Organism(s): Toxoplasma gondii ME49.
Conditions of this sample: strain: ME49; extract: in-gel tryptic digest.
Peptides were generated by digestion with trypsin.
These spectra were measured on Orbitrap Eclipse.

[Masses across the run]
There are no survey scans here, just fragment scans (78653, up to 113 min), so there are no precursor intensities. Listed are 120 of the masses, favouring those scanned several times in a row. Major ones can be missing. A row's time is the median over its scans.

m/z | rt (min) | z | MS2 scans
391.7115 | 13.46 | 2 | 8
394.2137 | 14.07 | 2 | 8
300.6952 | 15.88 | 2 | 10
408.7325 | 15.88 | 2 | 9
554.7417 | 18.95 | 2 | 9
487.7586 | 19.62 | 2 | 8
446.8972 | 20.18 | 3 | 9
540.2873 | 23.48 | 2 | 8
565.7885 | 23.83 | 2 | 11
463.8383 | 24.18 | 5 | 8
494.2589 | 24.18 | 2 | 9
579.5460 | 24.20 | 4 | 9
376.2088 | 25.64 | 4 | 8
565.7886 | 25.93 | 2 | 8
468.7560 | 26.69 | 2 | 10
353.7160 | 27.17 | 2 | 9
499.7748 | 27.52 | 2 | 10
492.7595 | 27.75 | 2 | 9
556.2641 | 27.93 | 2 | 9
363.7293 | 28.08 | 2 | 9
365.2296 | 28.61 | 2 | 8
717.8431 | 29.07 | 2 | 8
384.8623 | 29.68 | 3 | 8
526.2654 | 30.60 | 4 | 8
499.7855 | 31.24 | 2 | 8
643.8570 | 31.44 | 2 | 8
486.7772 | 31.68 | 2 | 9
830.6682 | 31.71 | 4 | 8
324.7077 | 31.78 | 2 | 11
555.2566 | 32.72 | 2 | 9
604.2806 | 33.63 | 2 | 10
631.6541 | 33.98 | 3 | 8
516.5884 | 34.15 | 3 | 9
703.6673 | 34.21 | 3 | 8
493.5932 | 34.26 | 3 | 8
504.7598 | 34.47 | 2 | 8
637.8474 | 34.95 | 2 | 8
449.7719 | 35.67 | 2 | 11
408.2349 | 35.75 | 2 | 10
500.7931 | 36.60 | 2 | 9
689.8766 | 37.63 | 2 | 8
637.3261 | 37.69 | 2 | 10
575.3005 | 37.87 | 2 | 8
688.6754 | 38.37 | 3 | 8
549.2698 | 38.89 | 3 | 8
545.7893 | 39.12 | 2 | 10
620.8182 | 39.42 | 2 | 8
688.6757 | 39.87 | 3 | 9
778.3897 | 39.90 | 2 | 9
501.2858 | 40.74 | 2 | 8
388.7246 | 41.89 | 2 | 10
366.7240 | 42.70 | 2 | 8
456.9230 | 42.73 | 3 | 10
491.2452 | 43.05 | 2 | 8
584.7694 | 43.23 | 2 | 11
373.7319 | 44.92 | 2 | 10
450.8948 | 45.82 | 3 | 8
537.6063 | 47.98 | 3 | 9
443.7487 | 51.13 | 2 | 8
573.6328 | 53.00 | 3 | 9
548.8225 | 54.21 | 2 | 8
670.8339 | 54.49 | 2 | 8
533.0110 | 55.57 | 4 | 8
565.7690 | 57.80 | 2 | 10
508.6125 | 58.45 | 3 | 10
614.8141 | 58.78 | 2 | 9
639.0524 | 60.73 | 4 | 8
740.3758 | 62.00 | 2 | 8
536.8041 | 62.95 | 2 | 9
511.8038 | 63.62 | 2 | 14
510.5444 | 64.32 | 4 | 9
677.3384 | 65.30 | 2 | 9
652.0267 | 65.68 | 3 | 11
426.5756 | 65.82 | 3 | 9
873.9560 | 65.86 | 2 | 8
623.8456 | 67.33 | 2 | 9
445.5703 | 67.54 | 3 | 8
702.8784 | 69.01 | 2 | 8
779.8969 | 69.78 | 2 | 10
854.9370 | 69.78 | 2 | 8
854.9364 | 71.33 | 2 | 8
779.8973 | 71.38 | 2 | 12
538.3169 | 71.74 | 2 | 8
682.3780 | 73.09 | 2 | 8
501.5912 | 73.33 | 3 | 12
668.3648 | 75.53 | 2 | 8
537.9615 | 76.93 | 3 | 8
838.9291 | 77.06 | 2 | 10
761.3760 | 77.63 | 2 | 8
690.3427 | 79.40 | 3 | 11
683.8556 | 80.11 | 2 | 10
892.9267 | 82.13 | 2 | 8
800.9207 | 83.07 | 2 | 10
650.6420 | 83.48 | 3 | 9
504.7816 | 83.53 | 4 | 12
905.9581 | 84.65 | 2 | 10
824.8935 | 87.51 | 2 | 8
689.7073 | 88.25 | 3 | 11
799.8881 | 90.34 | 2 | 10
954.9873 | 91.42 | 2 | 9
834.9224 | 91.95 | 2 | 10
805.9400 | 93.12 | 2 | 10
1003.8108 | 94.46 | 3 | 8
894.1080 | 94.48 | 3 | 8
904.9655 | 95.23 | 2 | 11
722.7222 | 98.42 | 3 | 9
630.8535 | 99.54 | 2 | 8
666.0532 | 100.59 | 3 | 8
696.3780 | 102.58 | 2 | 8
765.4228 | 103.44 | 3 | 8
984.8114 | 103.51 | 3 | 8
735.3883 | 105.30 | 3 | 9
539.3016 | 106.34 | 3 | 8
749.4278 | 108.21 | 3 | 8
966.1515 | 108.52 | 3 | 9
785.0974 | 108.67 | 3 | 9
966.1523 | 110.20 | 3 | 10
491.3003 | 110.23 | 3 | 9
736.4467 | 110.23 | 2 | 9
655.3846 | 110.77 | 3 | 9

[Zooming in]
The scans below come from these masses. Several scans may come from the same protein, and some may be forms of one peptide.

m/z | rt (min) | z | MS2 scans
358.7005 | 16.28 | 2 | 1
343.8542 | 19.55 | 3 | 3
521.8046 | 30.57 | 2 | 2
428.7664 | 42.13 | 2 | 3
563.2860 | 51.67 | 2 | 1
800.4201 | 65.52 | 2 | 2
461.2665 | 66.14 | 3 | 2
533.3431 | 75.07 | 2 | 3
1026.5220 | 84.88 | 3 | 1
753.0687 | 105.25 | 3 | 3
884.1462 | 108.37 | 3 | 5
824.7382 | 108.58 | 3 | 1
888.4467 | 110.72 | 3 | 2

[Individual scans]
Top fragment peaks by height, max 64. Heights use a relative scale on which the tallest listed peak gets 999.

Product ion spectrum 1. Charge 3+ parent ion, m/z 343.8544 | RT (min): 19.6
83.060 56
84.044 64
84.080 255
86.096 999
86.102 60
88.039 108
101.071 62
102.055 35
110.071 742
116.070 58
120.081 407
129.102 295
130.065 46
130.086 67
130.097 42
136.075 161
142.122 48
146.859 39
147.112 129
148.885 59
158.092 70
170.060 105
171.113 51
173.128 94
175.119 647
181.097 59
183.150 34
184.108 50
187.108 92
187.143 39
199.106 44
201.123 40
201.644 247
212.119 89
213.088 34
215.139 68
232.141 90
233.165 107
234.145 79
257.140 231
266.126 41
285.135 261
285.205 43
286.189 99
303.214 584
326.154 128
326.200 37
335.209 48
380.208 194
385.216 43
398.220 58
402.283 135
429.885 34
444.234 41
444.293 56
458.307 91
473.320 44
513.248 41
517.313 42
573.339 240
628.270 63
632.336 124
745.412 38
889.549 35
Matched peaks: Imm-K-NH3 at 84.080, Imm-L/I at 86.096, Imm-D at 88.039, Imm-H at 110.071, Imm-F at 120.081, y1-NH3 at 158.092, y1 at 175.119, y3 2+ at 201.644, a2 at 257.140, b2 at 285.135, y2-H2O at 285.205, y2-NH3 at 286.189, y2 at 303.214, b3-H2O at 380.208, b3 at 398.220, y3 at 402.283, b4 at 513.248, y4 at 517.313, b5 at 628.270, y5 at 632.336, y6 at 745.412
Putative peptide: HFLDDVKR (prob. 99%)
From: Serine protease (TGME49_290840, S8F082)

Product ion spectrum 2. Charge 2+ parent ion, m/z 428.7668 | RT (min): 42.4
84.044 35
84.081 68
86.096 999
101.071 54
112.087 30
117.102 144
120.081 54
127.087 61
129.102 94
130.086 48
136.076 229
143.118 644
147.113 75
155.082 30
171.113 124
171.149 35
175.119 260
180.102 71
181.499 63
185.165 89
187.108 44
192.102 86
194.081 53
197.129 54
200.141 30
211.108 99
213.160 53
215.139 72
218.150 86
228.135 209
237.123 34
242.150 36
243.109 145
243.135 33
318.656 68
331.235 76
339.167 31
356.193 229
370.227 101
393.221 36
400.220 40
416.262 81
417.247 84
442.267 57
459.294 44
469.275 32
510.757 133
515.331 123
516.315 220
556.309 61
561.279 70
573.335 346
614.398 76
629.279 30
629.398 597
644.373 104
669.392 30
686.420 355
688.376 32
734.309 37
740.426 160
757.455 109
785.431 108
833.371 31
Matched peaks: Imm-E-H2O at 84.044, Imm-L/I at 86.096, Imm-Q at 101.071, Imm-R-NH3 at 112.087, y1 at 175.119, a2 at 200.141, b2-NH3 at 211.108, b2 at 228.135, y6-H2O 2+ at 370.227, y3-NH3 at 400.220, y3 at 417.247, y4 at 516.315, y5 at 629.398, y6-NH3 at 740.426, y6 at 757.455
Putative peptide: VQLVLER (prob. 90%)
From: Serine protease (TGME49_290840, S8F082)
Likely interfering peptide: GLINQLAK/2 at m/z 428.77, with y1 at 147.113, b2 at 171.113, y2 at 218.150, y3 at 331.235, y4 at 459.294, y5 at 573.335, y6 at 686.420

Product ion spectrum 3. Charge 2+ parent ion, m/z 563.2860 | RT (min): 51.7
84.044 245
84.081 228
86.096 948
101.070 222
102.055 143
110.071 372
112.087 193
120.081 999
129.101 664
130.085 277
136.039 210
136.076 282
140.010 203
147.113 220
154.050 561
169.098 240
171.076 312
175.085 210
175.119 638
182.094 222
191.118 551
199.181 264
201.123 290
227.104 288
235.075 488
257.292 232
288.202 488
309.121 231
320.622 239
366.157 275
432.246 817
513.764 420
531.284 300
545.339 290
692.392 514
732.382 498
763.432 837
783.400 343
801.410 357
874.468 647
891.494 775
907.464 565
Matched peaks: Imm-Q-NH3 at 84.044, Imm-K-NH3 at 84.081, Imm-L/I at 86.096, Imm-Q at 101.070, Imm-F at 120.081, y1-H2O at 129.101, y1-NH3 at 130.085, y1 at 147.113, b2-CH4SO at 171.076, b2 at 235.075, y4 at 432.246, prec-CH4SO 2+ at 531.284, y6 at 692.392, y7 at 763.432, y8-NH3 at 874.468, y8 at 891.494
Putative peptide: SM[Oxidation]QAFLGLDK (prob. 99%)
From: Serine protease (TGME49_290840, S8F082)

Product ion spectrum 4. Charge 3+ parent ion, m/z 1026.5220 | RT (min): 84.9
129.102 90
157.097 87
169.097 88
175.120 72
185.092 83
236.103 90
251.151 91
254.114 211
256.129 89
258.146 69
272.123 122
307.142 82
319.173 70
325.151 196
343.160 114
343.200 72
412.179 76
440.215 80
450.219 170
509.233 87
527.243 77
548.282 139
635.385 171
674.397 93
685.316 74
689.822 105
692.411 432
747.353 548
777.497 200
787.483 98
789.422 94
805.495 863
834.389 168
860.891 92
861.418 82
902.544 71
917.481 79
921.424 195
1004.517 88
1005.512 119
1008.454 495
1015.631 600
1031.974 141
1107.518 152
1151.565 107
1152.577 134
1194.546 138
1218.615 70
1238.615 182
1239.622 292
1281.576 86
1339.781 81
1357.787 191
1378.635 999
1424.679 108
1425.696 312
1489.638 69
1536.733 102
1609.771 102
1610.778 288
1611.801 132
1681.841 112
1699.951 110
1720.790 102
Matched peaks: y1-H2O at 129.102, SP-CO internal at 157.097, PA internal at 169.097, SP internal at 185.092, b2 at 251.151, SSP-H2O internal at 254.114, PAS internal at 256.129, y2-H2O at 258.146, SSP internal at 272.123, PASS internal at 343.160, PASSP internal at 440.215, y4 at 450.219, b6 at 635.385, b7-H2O at 674.397, y14 2+ at 689.822, b7 at 692.411, y7 at 747.353, a8 at 777.497, b8-H2O at 787.483, b8 at 805.495, y8 at 834.389, y18 2+ at 860.891, b9 at 902.544, y9 at 921.424, y10 at 1008.454, b10 at 1015.631, y22 2+ at 1031.974, y11 at 1107.518, y12 at 1194.546, y13 at 1281.576, b14-H2O at 1339.781, b14 at 1357.787, y14 at 1378.635, b18 at 1699.951, y18 at 1720.790
Putative peptide: HLASLLGLPLPASSPSSAPSSVSSSPAESSEK (prob. 99%)
From: Serine protease (TGME49_290840, S8F082)
Likely interfering peptide: VASLAGQWSFSGALQGTAGSR/2 at m/z 1026.02, with y1 at 175.120, y3 at 319.173, y6 at 548.282, y8 at 789.422, y10 at 917.481, y11 at 1004.517, y13 at 1238.615, y16 at 1609.771

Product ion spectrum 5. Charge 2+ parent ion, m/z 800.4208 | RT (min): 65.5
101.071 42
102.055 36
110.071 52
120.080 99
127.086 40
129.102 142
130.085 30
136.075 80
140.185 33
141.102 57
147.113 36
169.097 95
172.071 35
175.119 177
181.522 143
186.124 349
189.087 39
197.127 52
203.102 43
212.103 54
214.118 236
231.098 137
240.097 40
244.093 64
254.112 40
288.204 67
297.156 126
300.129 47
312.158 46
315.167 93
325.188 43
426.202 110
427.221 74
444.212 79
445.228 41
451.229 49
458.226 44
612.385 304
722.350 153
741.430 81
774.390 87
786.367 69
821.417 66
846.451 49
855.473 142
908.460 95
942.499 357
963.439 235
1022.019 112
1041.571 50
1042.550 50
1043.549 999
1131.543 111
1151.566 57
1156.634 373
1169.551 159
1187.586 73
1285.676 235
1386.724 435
Matched peaks: Imm-E at 102.055, y1 at 175.119, a2 at 186.124, TS internal at 189.087, TE-CO internal at 203.102, PN internal at 212.103, b2 at 214.118, TE internal at 231.098, NE internal at 244.093, y2 at 288.204, b3-H2O at 297.156, b3 at 315.167, PNL internal at 325.188, b4-H2O at 426.202, b4 at 444.212, TEIT internal at 445.228, y5 at 612.385, y6 at 741.430, y7 at 855.473, y8 at 942.499, y9 at 1043.549, y10 at 1156.634, y11 at 1285.676, y12 at 1386.724
Putative peptide: NVTEITSNEPNLLR (prob. 99%)
From: Serine/threonine-protein phosphatase (TGME49_311310, A0A125YWN8)

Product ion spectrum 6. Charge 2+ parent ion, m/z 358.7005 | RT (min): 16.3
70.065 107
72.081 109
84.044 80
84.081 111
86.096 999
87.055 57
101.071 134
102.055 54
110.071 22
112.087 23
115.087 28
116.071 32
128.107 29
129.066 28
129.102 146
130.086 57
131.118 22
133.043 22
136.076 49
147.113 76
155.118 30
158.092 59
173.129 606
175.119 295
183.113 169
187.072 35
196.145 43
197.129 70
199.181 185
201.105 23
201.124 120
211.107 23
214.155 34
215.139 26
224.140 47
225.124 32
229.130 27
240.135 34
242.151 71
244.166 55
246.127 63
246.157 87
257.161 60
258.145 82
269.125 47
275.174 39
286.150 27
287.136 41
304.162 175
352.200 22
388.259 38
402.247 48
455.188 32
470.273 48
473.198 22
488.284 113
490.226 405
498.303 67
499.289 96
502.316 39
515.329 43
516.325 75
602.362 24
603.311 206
Matched peaks: no assignments
Putative peptide: unassigned

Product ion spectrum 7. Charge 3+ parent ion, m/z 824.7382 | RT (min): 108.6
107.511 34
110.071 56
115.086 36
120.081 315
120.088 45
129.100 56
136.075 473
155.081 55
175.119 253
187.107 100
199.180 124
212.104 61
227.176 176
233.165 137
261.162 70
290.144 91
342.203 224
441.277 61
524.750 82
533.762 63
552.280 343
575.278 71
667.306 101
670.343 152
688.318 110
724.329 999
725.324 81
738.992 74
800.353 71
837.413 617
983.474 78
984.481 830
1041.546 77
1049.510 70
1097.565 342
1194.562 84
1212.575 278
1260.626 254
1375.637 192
Matched peaks: Imm-F at 120.081, Imm-Y at 136.075, y1 at 175.119, a2 at 199.180, b2 at 227.176, LF-CO internal at 233.165, LF internal at 261.162, y2 at 290.144, b3 at 342.203, b4 at 441.277, y4 at 552.280, y5 at 667.306, b7 at 670.343, y6 at 724.329, y7 at 837.413, b10 at 983.474, y8 at 984.481, y9 at 1097.565, b12-H2O at 1194.562, b12 at 1212.575, y10 at 1260.626, b13 at 1375.637
Putative peptide: LLDVGGDPDTTQYLFLGDYVDR (prob. 99%)
From: Serine/threonine-protein phosphatase (TGME49_311310, A0A125YWN8)

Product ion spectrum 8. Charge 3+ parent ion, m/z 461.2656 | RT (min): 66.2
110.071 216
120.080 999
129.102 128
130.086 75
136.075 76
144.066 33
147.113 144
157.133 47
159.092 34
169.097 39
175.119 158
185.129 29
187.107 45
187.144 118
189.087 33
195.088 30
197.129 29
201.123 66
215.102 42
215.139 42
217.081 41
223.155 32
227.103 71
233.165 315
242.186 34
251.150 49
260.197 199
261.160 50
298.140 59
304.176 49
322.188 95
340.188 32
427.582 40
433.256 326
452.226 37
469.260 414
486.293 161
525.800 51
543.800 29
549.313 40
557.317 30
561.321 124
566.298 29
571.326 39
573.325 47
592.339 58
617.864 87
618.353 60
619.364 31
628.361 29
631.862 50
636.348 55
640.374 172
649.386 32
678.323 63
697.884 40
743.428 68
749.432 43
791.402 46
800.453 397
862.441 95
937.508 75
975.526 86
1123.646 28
Matched peaks: Imm-H at 110.071, Imm-F at 120.080, y1-H2O at 129.102, y1-NH3 at 130.086, y1 at 147.113, LA-CO internal at 157.133, LA internal at 185.129, HG internal at 195.088, LS internal at 201.123, LH-CO internal at 223.155, PE internal at 227.103, a2 at 233.165, y2-H2O at 242.186, LH internal at 251.150, y2 at 260.197, b2 at 261.160, ALH internal at 322.188, PEL internal at 340.188, y9 2+ at 469.260, y4 at 486.293, y10 2+ at 525.800, y11 2+ at 561.321, y5 at 573.325, y12 2+ at 617.864, b12 2+ at 618.353, y7 at 743.428, y8 at 800.453, y9 at 937.508
Putative peptide: FLALHGGLSPELK (prob. 99%)
From: Serine/threonine-protein phosphatase (TGME49_311310, A0A125YWN8)

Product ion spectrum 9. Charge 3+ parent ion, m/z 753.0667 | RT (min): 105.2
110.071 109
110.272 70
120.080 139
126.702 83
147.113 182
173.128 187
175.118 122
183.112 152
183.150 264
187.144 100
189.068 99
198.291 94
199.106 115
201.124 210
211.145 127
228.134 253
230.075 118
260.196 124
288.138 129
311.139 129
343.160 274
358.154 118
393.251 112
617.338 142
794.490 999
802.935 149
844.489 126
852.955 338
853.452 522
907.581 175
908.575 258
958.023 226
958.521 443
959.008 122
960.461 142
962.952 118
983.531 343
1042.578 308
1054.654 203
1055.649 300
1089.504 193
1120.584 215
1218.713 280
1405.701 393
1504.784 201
Matched peaks: Imm-H at 110.071, Imm-F at 120.080, y1 at 147.113, y3 2+ at 187.144, b2 at 228.134, y2 at 260.196, b3 at 343.160, y10 2+ at 617.338, y15 2+ at 852.955, y15 2+ isotope at 853.452, y17 2+ at 958.023, y17 2+ isotope at 958.521, y8 at 983.531, y9 at 1120.584, y13 at 1504.784
Putative peptide: LNDPITVVGDIHGQFYDLLK (prob. 99%)
From: Serine/threonine-protein phosphatase (TGME49_311310, A0A125YWN8)

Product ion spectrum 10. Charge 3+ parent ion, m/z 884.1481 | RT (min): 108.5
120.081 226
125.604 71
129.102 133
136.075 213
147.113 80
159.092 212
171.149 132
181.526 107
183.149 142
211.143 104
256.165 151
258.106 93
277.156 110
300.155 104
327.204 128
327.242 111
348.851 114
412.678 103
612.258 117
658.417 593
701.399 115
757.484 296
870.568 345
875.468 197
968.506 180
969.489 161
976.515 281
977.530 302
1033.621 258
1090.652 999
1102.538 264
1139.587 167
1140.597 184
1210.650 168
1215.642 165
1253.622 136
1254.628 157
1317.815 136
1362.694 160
Matched peaks: Imm-F at 120.081, y1-H2O at 129.102, Imm-Y at 136.075, y1 at 147.113, a2 at 171.149, b3 at 256.165, YI internal at 277.156, PTT internal at 300.155, VGVA internal at 327.204, y6 at 658.417, b7 at 701.399, y7 at 757.484, y8 at 870.568, y9 at 1033.621, y10 at 1090.652, y21-H2O 2+ at 1139.587
Putative peptide: VVGVAFQGFDNAQNIGYIVPTTVIK (prob. 90%)
From: Serine protease (TGME49_290840, S8F082)

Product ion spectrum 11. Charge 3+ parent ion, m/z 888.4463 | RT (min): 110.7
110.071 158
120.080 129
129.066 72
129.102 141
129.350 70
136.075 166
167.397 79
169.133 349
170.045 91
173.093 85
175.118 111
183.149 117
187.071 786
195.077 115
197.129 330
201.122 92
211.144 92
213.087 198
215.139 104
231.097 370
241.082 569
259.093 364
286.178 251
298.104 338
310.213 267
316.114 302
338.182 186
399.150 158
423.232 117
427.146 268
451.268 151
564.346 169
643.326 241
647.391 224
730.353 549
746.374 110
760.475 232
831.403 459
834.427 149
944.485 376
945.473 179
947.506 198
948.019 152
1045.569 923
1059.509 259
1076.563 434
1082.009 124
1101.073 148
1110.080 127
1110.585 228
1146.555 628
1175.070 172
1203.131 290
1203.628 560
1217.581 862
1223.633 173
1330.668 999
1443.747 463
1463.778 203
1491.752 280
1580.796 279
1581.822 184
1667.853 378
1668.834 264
Matched peaks: Imm-H at 110.071, Imm-F at 120.080, Imm-Y at 136.075, PV-CO internal at 169.133, y1 at 175.118, EG internal at 187.071, PV internal at 197.129, LS internal at 201.122, LT internal at 215.139, a2 at 231.097, b2-H2O at 241.082, b2 at 259.093, b3-H2O at 298.104, PVI internal at 310.213, b3 at 316.114, LSH internal at 338.182, y3 at 423.232, b4-H2O at 427.146, ILSH internal at 451.268, y5 at 643.326, PVILSH internal at 647.391, y6 at 730.353, y7 at 831.403, y15 2+ at 834.427, y8 at 944.485, y17 2+ at 947.506, y19 2+ at 1045.569, y9 at 1059.509, y20-H2O 2+ at 1101.073, y20 2+ at 1110.080, y20 2+ isotope at 1110.585, y10 at 1146.555, y22 2+ at 1203.131, y22 2+ isotope at 1203.628, y11 at 1217.581, y12 at 1330.668, y13 at 1443.747, y14 at 1580.796, y15 at 1667.853
Putative peptide: EEGEEPVILSHILASDLTSGYTFR (prob. 99%)
From: Serine protease (TGME49_290840, S8F082)

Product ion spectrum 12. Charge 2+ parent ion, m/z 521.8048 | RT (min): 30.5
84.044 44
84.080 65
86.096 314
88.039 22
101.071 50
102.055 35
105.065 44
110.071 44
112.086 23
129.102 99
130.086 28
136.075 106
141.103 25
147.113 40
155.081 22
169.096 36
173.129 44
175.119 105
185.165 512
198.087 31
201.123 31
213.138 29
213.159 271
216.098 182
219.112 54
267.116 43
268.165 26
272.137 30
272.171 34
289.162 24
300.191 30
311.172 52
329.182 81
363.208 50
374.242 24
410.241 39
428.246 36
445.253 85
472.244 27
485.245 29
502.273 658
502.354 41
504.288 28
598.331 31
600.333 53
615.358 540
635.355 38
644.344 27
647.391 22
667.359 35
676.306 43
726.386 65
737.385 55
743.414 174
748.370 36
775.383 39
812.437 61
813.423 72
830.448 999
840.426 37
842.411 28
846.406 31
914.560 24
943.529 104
Matched peaks: Imm-Q-NH3 at 84.044, Imm-L/I at 86.096, Imm-Q at 101.071, Imm-R-NH3 at 112.086, LS-CO internal at 173.129, y1 at 175.119, a2 at 185.165, SQ-H2O internal at 198.087, LS internal at 201.123, b2 at 213.159, SQ internal at 216.098, y2-NH3 at 272.137, y2 at 289.162, b3 at 300.191, LSQ-H2O internal at 311.172, LSQ internal at 329.182, b4-H2O at 410.241, b4 at 428.246, y4 at 445.253, y5-NH3 at 485.245, y5 at 502.273, y6-NH3 at 598.331, y6 at 615.358, y7-NH3 at 726.386, y7 at 743.414, y8-H2O at 812.437, y8-NH3 at 813.423, y8 at 830.448, y9 at 943.529
Putative peptide: VLSQIGGVNR (prob. 99%)
From: Serine/threonine-protein phosphatase (TGME49_311310, A0A125YWN8)

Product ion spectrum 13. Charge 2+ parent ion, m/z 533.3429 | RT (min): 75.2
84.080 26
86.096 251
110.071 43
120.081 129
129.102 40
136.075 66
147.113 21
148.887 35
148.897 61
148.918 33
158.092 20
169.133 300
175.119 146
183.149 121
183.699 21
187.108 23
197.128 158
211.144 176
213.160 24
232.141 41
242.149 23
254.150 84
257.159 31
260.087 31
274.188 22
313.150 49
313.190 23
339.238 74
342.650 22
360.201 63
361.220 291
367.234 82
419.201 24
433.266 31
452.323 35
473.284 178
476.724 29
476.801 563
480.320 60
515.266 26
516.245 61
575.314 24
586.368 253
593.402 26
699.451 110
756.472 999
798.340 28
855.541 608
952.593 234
Matched peaks: Imm-L/I at 86.096, y1-NH3 at 158.092, PV-CO internal at 169.133, y1 at 175.119, a2 at 183.149, PV internal at 197.128, b2 at 211.144, y2 at 232.141, LQ internal at 242.149, PVG internal at 254.150, a4 at 339.238, y3 at 360.201, b4 at 367.234, a5 at 452.323, y4 at 473.284, y9 2+ at 476.801, b5 at 480.320, y5 at 586.368, b6 at 593.402, y6 at 699.451, y7 at 756.472, y8 at 855.541, y9 at 952.593
Putative peptide: IPVGLLLQGR (prob. 99%)
From: Serine/threonine-protein phosphatase (TGME49_311310, A0A125YWN8)

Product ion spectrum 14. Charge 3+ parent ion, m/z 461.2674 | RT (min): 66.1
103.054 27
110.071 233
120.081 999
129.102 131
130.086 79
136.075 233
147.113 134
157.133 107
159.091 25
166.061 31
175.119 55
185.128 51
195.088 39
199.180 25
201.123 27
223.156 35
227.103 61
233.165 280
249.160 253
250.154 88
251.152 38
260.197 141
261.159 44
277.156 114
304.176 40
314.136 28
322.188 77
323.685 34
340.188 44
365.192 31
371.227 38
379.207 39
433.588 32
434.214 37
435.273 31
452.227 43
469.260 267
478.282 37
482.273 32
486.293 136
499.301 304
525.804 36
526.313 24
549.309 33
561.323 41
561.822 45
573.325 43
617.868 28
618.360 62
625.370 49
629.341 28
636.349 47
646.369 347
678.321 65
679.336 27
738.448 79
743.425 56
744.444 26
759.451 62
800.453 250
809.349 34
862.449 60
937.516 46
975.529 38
Same precursor as scan 8 and at about the same time. Shared peaks include scan 8's y5, y7, y8, y9, y9 2+, y10 2+, y11 2+ and y12 2+.
Matched peaks: Imm-H at 110.071, Imm-F at 120.081, y1-H2O at 129.102, y1-NH3 at 130.086, y1 at 147.113, LA-CO internal at 157.133, LA internal at 185.128, HG internal at 195.088, LS internal at 201.123, LH-CO internal at 223.156, PE internal at 227.103, a2 at 233.165, LH internal at 251.152, y2 at 260.197, b2 at 261.159, SPE internal at 314.136, ALH internal at 322.188, PEL internal at 340.188, LHGG internal at 365.192, y3-H2O at 371.227, ALHG internal at 379.207, LALH internal at 435.273, y9 2+ at 469.260, y4 at 486.293, y10 2+ at 525.804, y11 2+ at 561.323, y11 2+ isotope at 561.822, y5 at 573.325, y12 2+ at 617.868, y7 at 743.425, y8 at 800.453, y9 at 937.516, b10-H2O at 975.529
Putative peptide: FLALHGGLSPELK (prob. 99%)
From: Serine/threonine-protein phosphatase (TGME49_311310, A0A125YWN8)

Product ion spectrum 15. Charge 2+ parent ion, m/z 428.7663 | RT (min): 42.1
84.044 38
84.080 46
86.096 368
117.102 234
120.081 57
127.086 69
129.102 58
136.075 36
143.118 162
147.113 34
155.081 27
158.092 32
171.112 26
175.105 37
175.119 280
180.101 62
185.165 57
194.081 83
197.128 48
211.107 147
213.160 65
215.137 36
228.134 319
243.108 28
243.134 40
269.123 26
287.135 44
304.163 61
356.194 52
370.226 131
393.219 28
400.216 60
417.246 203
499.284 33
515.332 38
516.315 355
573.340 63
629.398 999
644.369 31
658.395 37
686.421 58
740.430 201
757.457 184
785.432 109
Same precursor as scan 2 and at about the same time. Recurring here: scan 2's b2, y1, y3, y4, y5 and y6.
Matched peaks: Imm-E-H2O at 84.044, Imm-L/I at 86.096, y1-NH3 at 158.092, y1 at 175.119, LV-CO internal at 185.165, b2-NH3 at 211.107, LV internal at 213.160, LE-CO internal at 215.137, b2 at 228.134, LE internal at 243.134, y2-NH3 at 287.135, y2 at 304.163, y6-H2O 2+ at 370.226, y3-NH3 at 400.216, y3 at 417.246, y4-NH3 at 499.284, y4 at 516.315, y5 at 629.398, y6-NH3 at 740.430, y6 at 757.457
Putative peptide: VQLVLER (prob. 99%)
From: Serine protease (TGME49_290840, S8F082)

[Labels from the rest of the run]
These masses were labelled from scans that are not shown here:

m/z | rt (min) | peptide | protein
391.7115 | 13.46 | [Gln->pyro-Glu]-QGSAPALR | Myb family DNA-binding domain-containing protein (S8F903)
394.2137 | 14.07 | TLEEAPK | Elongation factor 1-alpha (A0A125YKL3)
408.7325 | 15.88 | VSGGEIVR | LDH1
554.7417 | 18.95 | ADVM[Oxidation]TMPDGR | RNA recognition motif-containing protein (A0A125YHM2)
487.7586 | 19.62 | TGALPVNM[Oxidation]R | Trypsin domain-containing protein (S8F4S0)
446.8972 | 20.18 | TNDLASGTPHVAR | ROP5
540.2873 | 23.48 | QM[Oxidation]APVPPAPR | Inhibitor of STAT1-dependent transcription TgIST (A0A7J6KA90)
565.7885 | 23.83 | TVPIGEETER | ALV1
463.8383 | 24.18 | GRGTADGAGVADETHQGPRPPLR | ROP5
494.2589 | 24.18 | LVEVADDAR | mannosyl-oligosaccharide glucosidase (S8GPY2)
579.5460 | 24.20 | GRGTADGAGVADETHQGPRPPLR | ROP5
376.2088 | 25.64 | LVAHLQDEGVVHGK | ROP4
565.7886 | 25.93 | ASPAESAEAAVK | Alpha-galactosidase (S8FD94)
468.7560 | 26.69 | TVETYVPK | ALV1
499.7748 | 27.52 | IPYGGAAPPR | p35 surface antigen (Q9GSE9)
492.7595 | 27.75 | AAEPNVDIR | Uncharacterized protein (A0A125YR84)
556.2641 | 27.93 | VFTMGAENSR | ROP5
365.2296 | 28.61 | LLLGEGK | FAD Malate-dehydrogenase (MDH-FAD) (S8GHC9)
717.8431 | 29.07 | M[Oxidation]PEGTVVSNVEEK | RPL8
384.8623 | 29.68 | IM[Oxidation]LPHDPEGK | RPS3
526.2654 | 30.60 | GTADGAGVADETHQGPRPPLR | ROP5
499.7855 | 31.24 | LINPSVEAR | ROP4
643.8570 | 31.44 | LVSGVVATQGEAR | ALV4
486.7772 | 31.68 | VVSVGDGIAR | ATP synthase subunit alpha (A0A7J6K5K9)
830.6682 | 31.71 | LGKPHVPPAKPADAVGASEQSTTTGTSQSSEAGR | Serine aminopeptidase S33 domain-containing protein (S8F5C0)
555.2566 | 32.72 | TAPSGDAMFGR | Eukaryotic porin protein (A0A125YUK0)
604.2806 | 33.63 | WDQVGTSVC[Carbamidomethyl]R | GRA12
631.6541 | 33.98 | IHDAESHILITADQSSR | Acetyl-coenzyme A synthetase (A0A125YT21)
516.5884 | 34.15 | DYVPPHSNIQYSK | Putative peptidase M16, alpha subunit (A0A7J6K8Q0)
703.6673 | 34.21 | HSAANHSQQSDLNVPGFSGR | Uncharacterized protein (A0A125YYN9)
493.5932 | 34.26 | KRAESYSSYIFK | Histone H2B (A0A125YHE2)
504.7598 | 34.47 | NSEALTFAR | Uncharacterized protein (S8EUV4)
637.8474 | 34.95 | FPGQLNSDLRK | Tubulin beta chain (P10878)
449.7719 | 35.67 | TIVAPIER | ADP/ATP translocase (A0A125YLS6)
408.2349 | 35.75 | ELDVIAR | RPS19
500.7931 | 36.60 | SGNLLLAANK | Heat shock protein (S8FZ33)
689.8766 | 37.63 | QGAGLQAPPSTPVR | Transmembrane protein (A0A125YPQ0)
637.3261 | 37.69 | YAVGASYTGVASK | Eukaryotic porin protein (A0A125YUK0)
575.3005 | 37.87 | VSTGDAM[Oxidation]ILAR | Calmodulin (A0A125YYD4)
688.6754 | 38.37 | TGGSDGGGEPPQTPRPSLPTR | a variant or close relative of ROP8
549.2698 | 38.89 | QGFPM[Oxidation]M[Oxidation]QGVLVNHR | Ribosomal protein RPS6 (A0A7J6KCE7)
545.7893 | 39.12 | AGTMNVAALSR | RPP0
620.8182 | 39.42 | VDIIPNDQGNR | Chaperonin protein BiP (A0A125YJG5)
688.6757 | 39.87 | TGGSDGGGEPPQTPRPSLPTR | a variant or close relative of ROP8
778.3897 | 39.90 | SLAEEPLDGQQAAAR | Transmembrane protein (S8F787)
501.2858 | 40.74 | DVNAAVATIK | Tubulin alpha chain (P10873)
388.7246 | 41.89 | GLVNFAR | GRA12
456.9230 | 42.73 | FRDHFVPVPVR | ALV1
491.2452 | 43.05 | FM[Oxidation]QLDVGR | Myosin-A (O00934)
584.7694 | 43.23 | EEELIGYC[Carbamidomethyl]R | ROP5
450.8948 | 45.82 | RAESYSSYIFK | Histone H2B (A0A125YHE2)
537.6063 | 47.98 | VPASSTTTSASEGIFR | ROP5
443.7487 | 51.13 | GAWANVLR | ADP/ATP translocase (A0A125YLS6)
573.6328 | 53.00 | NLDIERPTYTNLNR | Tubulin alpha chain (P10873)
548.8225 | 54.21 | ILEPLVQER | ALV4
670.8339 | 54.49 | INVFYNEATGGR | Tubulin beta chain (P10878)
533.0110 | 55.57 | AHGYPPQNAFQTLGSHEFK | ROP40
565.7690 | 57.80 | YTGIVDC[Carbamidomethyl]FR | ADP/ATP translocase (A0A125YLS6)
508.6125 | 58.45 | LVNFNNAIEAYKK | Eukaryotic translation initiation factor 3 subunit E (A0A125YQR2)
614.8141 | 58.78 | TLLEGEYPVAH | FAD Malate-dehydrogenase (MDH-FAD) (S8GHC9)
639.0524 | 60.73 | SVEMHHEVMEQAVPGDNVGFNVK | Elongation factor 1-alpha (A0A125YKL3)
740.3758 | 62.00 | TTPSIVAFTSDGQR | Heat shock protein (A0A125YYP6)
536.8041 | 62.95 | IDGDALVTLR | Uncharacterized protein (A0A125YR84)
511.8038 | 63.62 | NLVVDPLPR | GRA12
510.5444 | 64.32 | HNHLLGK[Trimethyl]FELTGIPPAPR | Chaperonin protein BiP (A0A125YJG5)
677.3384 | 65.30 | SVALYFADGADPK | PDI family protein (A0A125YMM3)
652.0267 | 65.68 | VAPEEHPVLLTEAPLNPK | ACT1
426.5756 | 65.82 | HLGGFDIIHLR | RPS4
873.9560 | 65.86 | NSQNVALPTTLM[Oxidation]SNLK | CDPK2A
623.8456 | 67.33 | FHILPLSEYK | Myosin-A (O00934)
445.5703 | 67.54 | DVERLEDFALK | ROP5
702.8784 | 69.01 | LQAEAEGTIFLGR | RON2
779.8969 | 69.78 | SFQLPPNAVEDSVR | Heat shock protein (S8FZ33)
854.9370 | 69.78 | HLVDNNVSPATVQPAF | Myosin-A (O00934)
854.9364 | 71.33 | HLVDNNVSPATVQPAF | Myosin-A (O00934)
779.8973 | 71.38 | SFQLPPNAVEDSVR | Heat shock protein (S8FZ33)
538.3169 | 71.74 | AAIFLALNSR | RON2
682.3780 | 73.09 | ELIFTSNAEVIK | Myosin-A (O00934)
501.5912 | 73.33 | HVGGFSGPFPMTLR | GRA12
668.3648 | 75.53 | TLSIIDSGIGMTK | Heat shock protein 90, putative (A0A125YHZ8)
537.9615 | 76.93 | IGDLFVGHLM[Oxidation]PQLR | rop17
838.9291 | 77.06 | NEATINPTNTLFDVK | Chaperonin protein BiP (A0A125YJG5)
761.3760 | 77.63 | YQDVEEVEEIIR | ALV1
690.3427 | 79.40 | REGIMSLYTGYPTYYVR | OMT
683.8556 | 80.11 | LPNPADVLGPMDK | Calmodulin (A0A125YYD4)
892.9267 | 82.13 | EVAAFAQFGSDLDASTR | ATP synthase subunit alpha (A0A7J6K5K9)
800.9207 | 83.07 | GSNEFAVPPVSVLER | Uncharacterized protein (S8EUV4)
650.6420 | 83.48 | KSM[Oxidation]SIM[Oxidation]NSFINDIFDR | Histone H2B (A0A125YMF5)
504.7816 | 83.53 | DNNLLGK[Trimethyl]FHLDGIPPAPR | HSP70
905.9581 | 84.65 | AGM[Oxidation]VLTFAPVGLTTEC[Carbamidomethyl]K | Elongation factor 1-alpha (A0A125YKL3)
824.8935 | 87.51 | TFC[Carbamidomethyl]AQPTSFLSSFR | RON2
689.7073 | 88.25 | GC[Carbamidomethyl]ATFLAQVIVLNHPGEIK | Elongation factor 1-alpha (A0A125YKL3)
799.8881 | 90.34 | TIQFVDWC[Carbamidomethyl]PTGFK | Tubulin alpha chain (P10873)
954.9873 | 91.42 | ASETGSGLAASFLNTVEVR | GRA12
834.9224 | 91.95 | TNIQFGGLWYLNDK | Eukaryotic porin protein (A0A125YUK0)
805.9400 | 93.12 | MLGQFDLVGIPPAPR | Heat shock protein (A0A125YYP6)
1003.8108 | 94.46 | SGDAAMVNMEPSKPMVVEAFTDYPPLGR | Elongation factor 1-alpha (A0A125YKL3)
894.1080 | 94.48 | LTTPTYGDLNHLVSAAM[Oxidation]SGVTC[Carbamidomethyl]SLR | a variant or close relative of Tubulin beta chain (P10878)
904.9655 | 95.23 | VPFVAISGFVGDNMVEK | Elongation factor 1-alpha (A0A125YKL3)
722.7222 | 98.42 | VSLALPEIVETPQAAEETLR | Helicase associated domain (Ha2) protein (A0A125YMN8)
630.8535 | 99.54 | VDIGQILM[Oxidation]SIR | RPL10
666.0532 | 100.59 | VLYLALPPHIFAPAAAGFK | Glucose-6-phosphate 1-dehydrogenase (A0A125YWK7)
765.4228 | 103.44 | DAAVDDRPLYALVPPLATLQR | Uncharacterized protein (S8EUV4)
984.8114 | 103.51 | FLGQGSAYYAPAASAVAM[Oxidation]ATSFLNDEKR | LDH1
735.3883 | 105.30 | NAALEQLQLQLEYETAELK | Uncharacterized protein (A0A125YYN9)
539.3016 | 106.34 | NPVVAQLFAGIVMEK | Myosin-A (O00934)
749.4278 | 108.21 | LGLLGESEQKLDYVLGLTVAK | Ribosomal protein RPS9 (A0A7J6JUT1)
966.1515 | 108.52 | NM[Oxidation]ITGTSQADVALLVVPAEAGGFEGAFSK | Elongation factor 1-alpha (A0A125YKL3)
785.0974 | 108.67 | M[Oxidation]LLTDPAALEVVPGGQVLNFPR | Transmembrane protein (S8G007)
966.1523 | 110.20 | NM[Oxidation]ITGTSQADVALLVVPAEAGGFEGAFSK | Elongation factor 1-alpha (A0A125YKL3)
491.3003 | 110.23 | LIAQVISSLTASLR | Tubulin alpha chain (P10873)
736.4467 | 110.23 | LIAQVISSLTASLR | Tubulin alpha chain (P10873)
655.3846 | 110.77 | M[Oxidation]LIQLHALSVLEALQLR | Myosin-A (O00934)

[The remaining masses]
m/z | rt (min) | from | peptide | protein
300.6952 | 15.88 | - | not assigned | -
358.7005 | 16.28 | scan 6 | not assigned | -
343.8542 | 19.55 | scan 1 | HFLDDVKR | Serine protease (S8F082)
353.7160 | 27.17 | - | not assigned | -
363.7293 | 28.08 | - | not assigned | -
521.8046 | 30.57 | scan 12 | VLSQIGGVNR | Serine/threonine-protein phosphatase (A0A125YWN8)
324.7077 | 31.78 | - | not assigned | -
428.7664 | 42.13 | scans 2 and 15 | VQLVLER | Serine protease (S8F082)
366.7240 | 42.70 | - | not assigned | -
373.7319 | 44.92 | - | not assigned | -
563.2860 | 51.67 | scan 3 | SM[Oxidation]QAFLGLDK | Serine protease (S8F082)
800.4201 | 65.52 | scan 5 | NVTEITSNEPNLLR | Serine/threonine-protein phosphatase (A0A125YWN8)
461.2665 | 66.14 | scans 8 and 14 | FLALHGGLSPELK | Serine/threonine-protein phosphatase (A0A125YWN8)
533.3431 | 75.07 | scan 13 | IPVGLLLQGR | Serine/threonine-protein phosphatase (A0A125YWN8)
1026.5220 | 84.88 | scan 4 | HLASLLGLPLPASSPSSAPSSVSSSPAESSEK | Serine protease (S8F082)
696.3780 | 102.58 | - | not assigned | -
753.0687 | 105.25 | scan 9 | LNDPITVVGDIHGQFYDLLK | Serine/threonine-protein phosphatase (A0A125YWN8)
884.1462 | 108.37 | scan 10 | VVGVAFQGFDNAQNIGYIVPTTVIK | Serine protease (S8F082)
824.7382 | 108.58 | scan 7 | LLDVGGDPDTTQYLFLGDYVDR | Serine/threonine-protein phosphatase (A0A125YWN8)
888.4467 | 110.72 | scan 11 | EEGEEPVILSHILASDLTSGYTFR | Serine protease (S8F082)

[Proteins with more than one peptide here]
- Scans 1, 2, 3, 4, 10, 11 and 15: 6 peptides of Serine protease (TGME49_290840, S8F082). These scans cover residues 580-612, 634-643, 845-868, 885-916 and 930-936 of its 960 residues.
- Scans 5, 7, 8, 9, 12, 13 and 14: 6 peptides of Serine/threonine-protein phosphatase (TGME49_311310, A0A125YWN8). These scans cover residues 64-119, 192-214 and 461-470 of its 501 residues.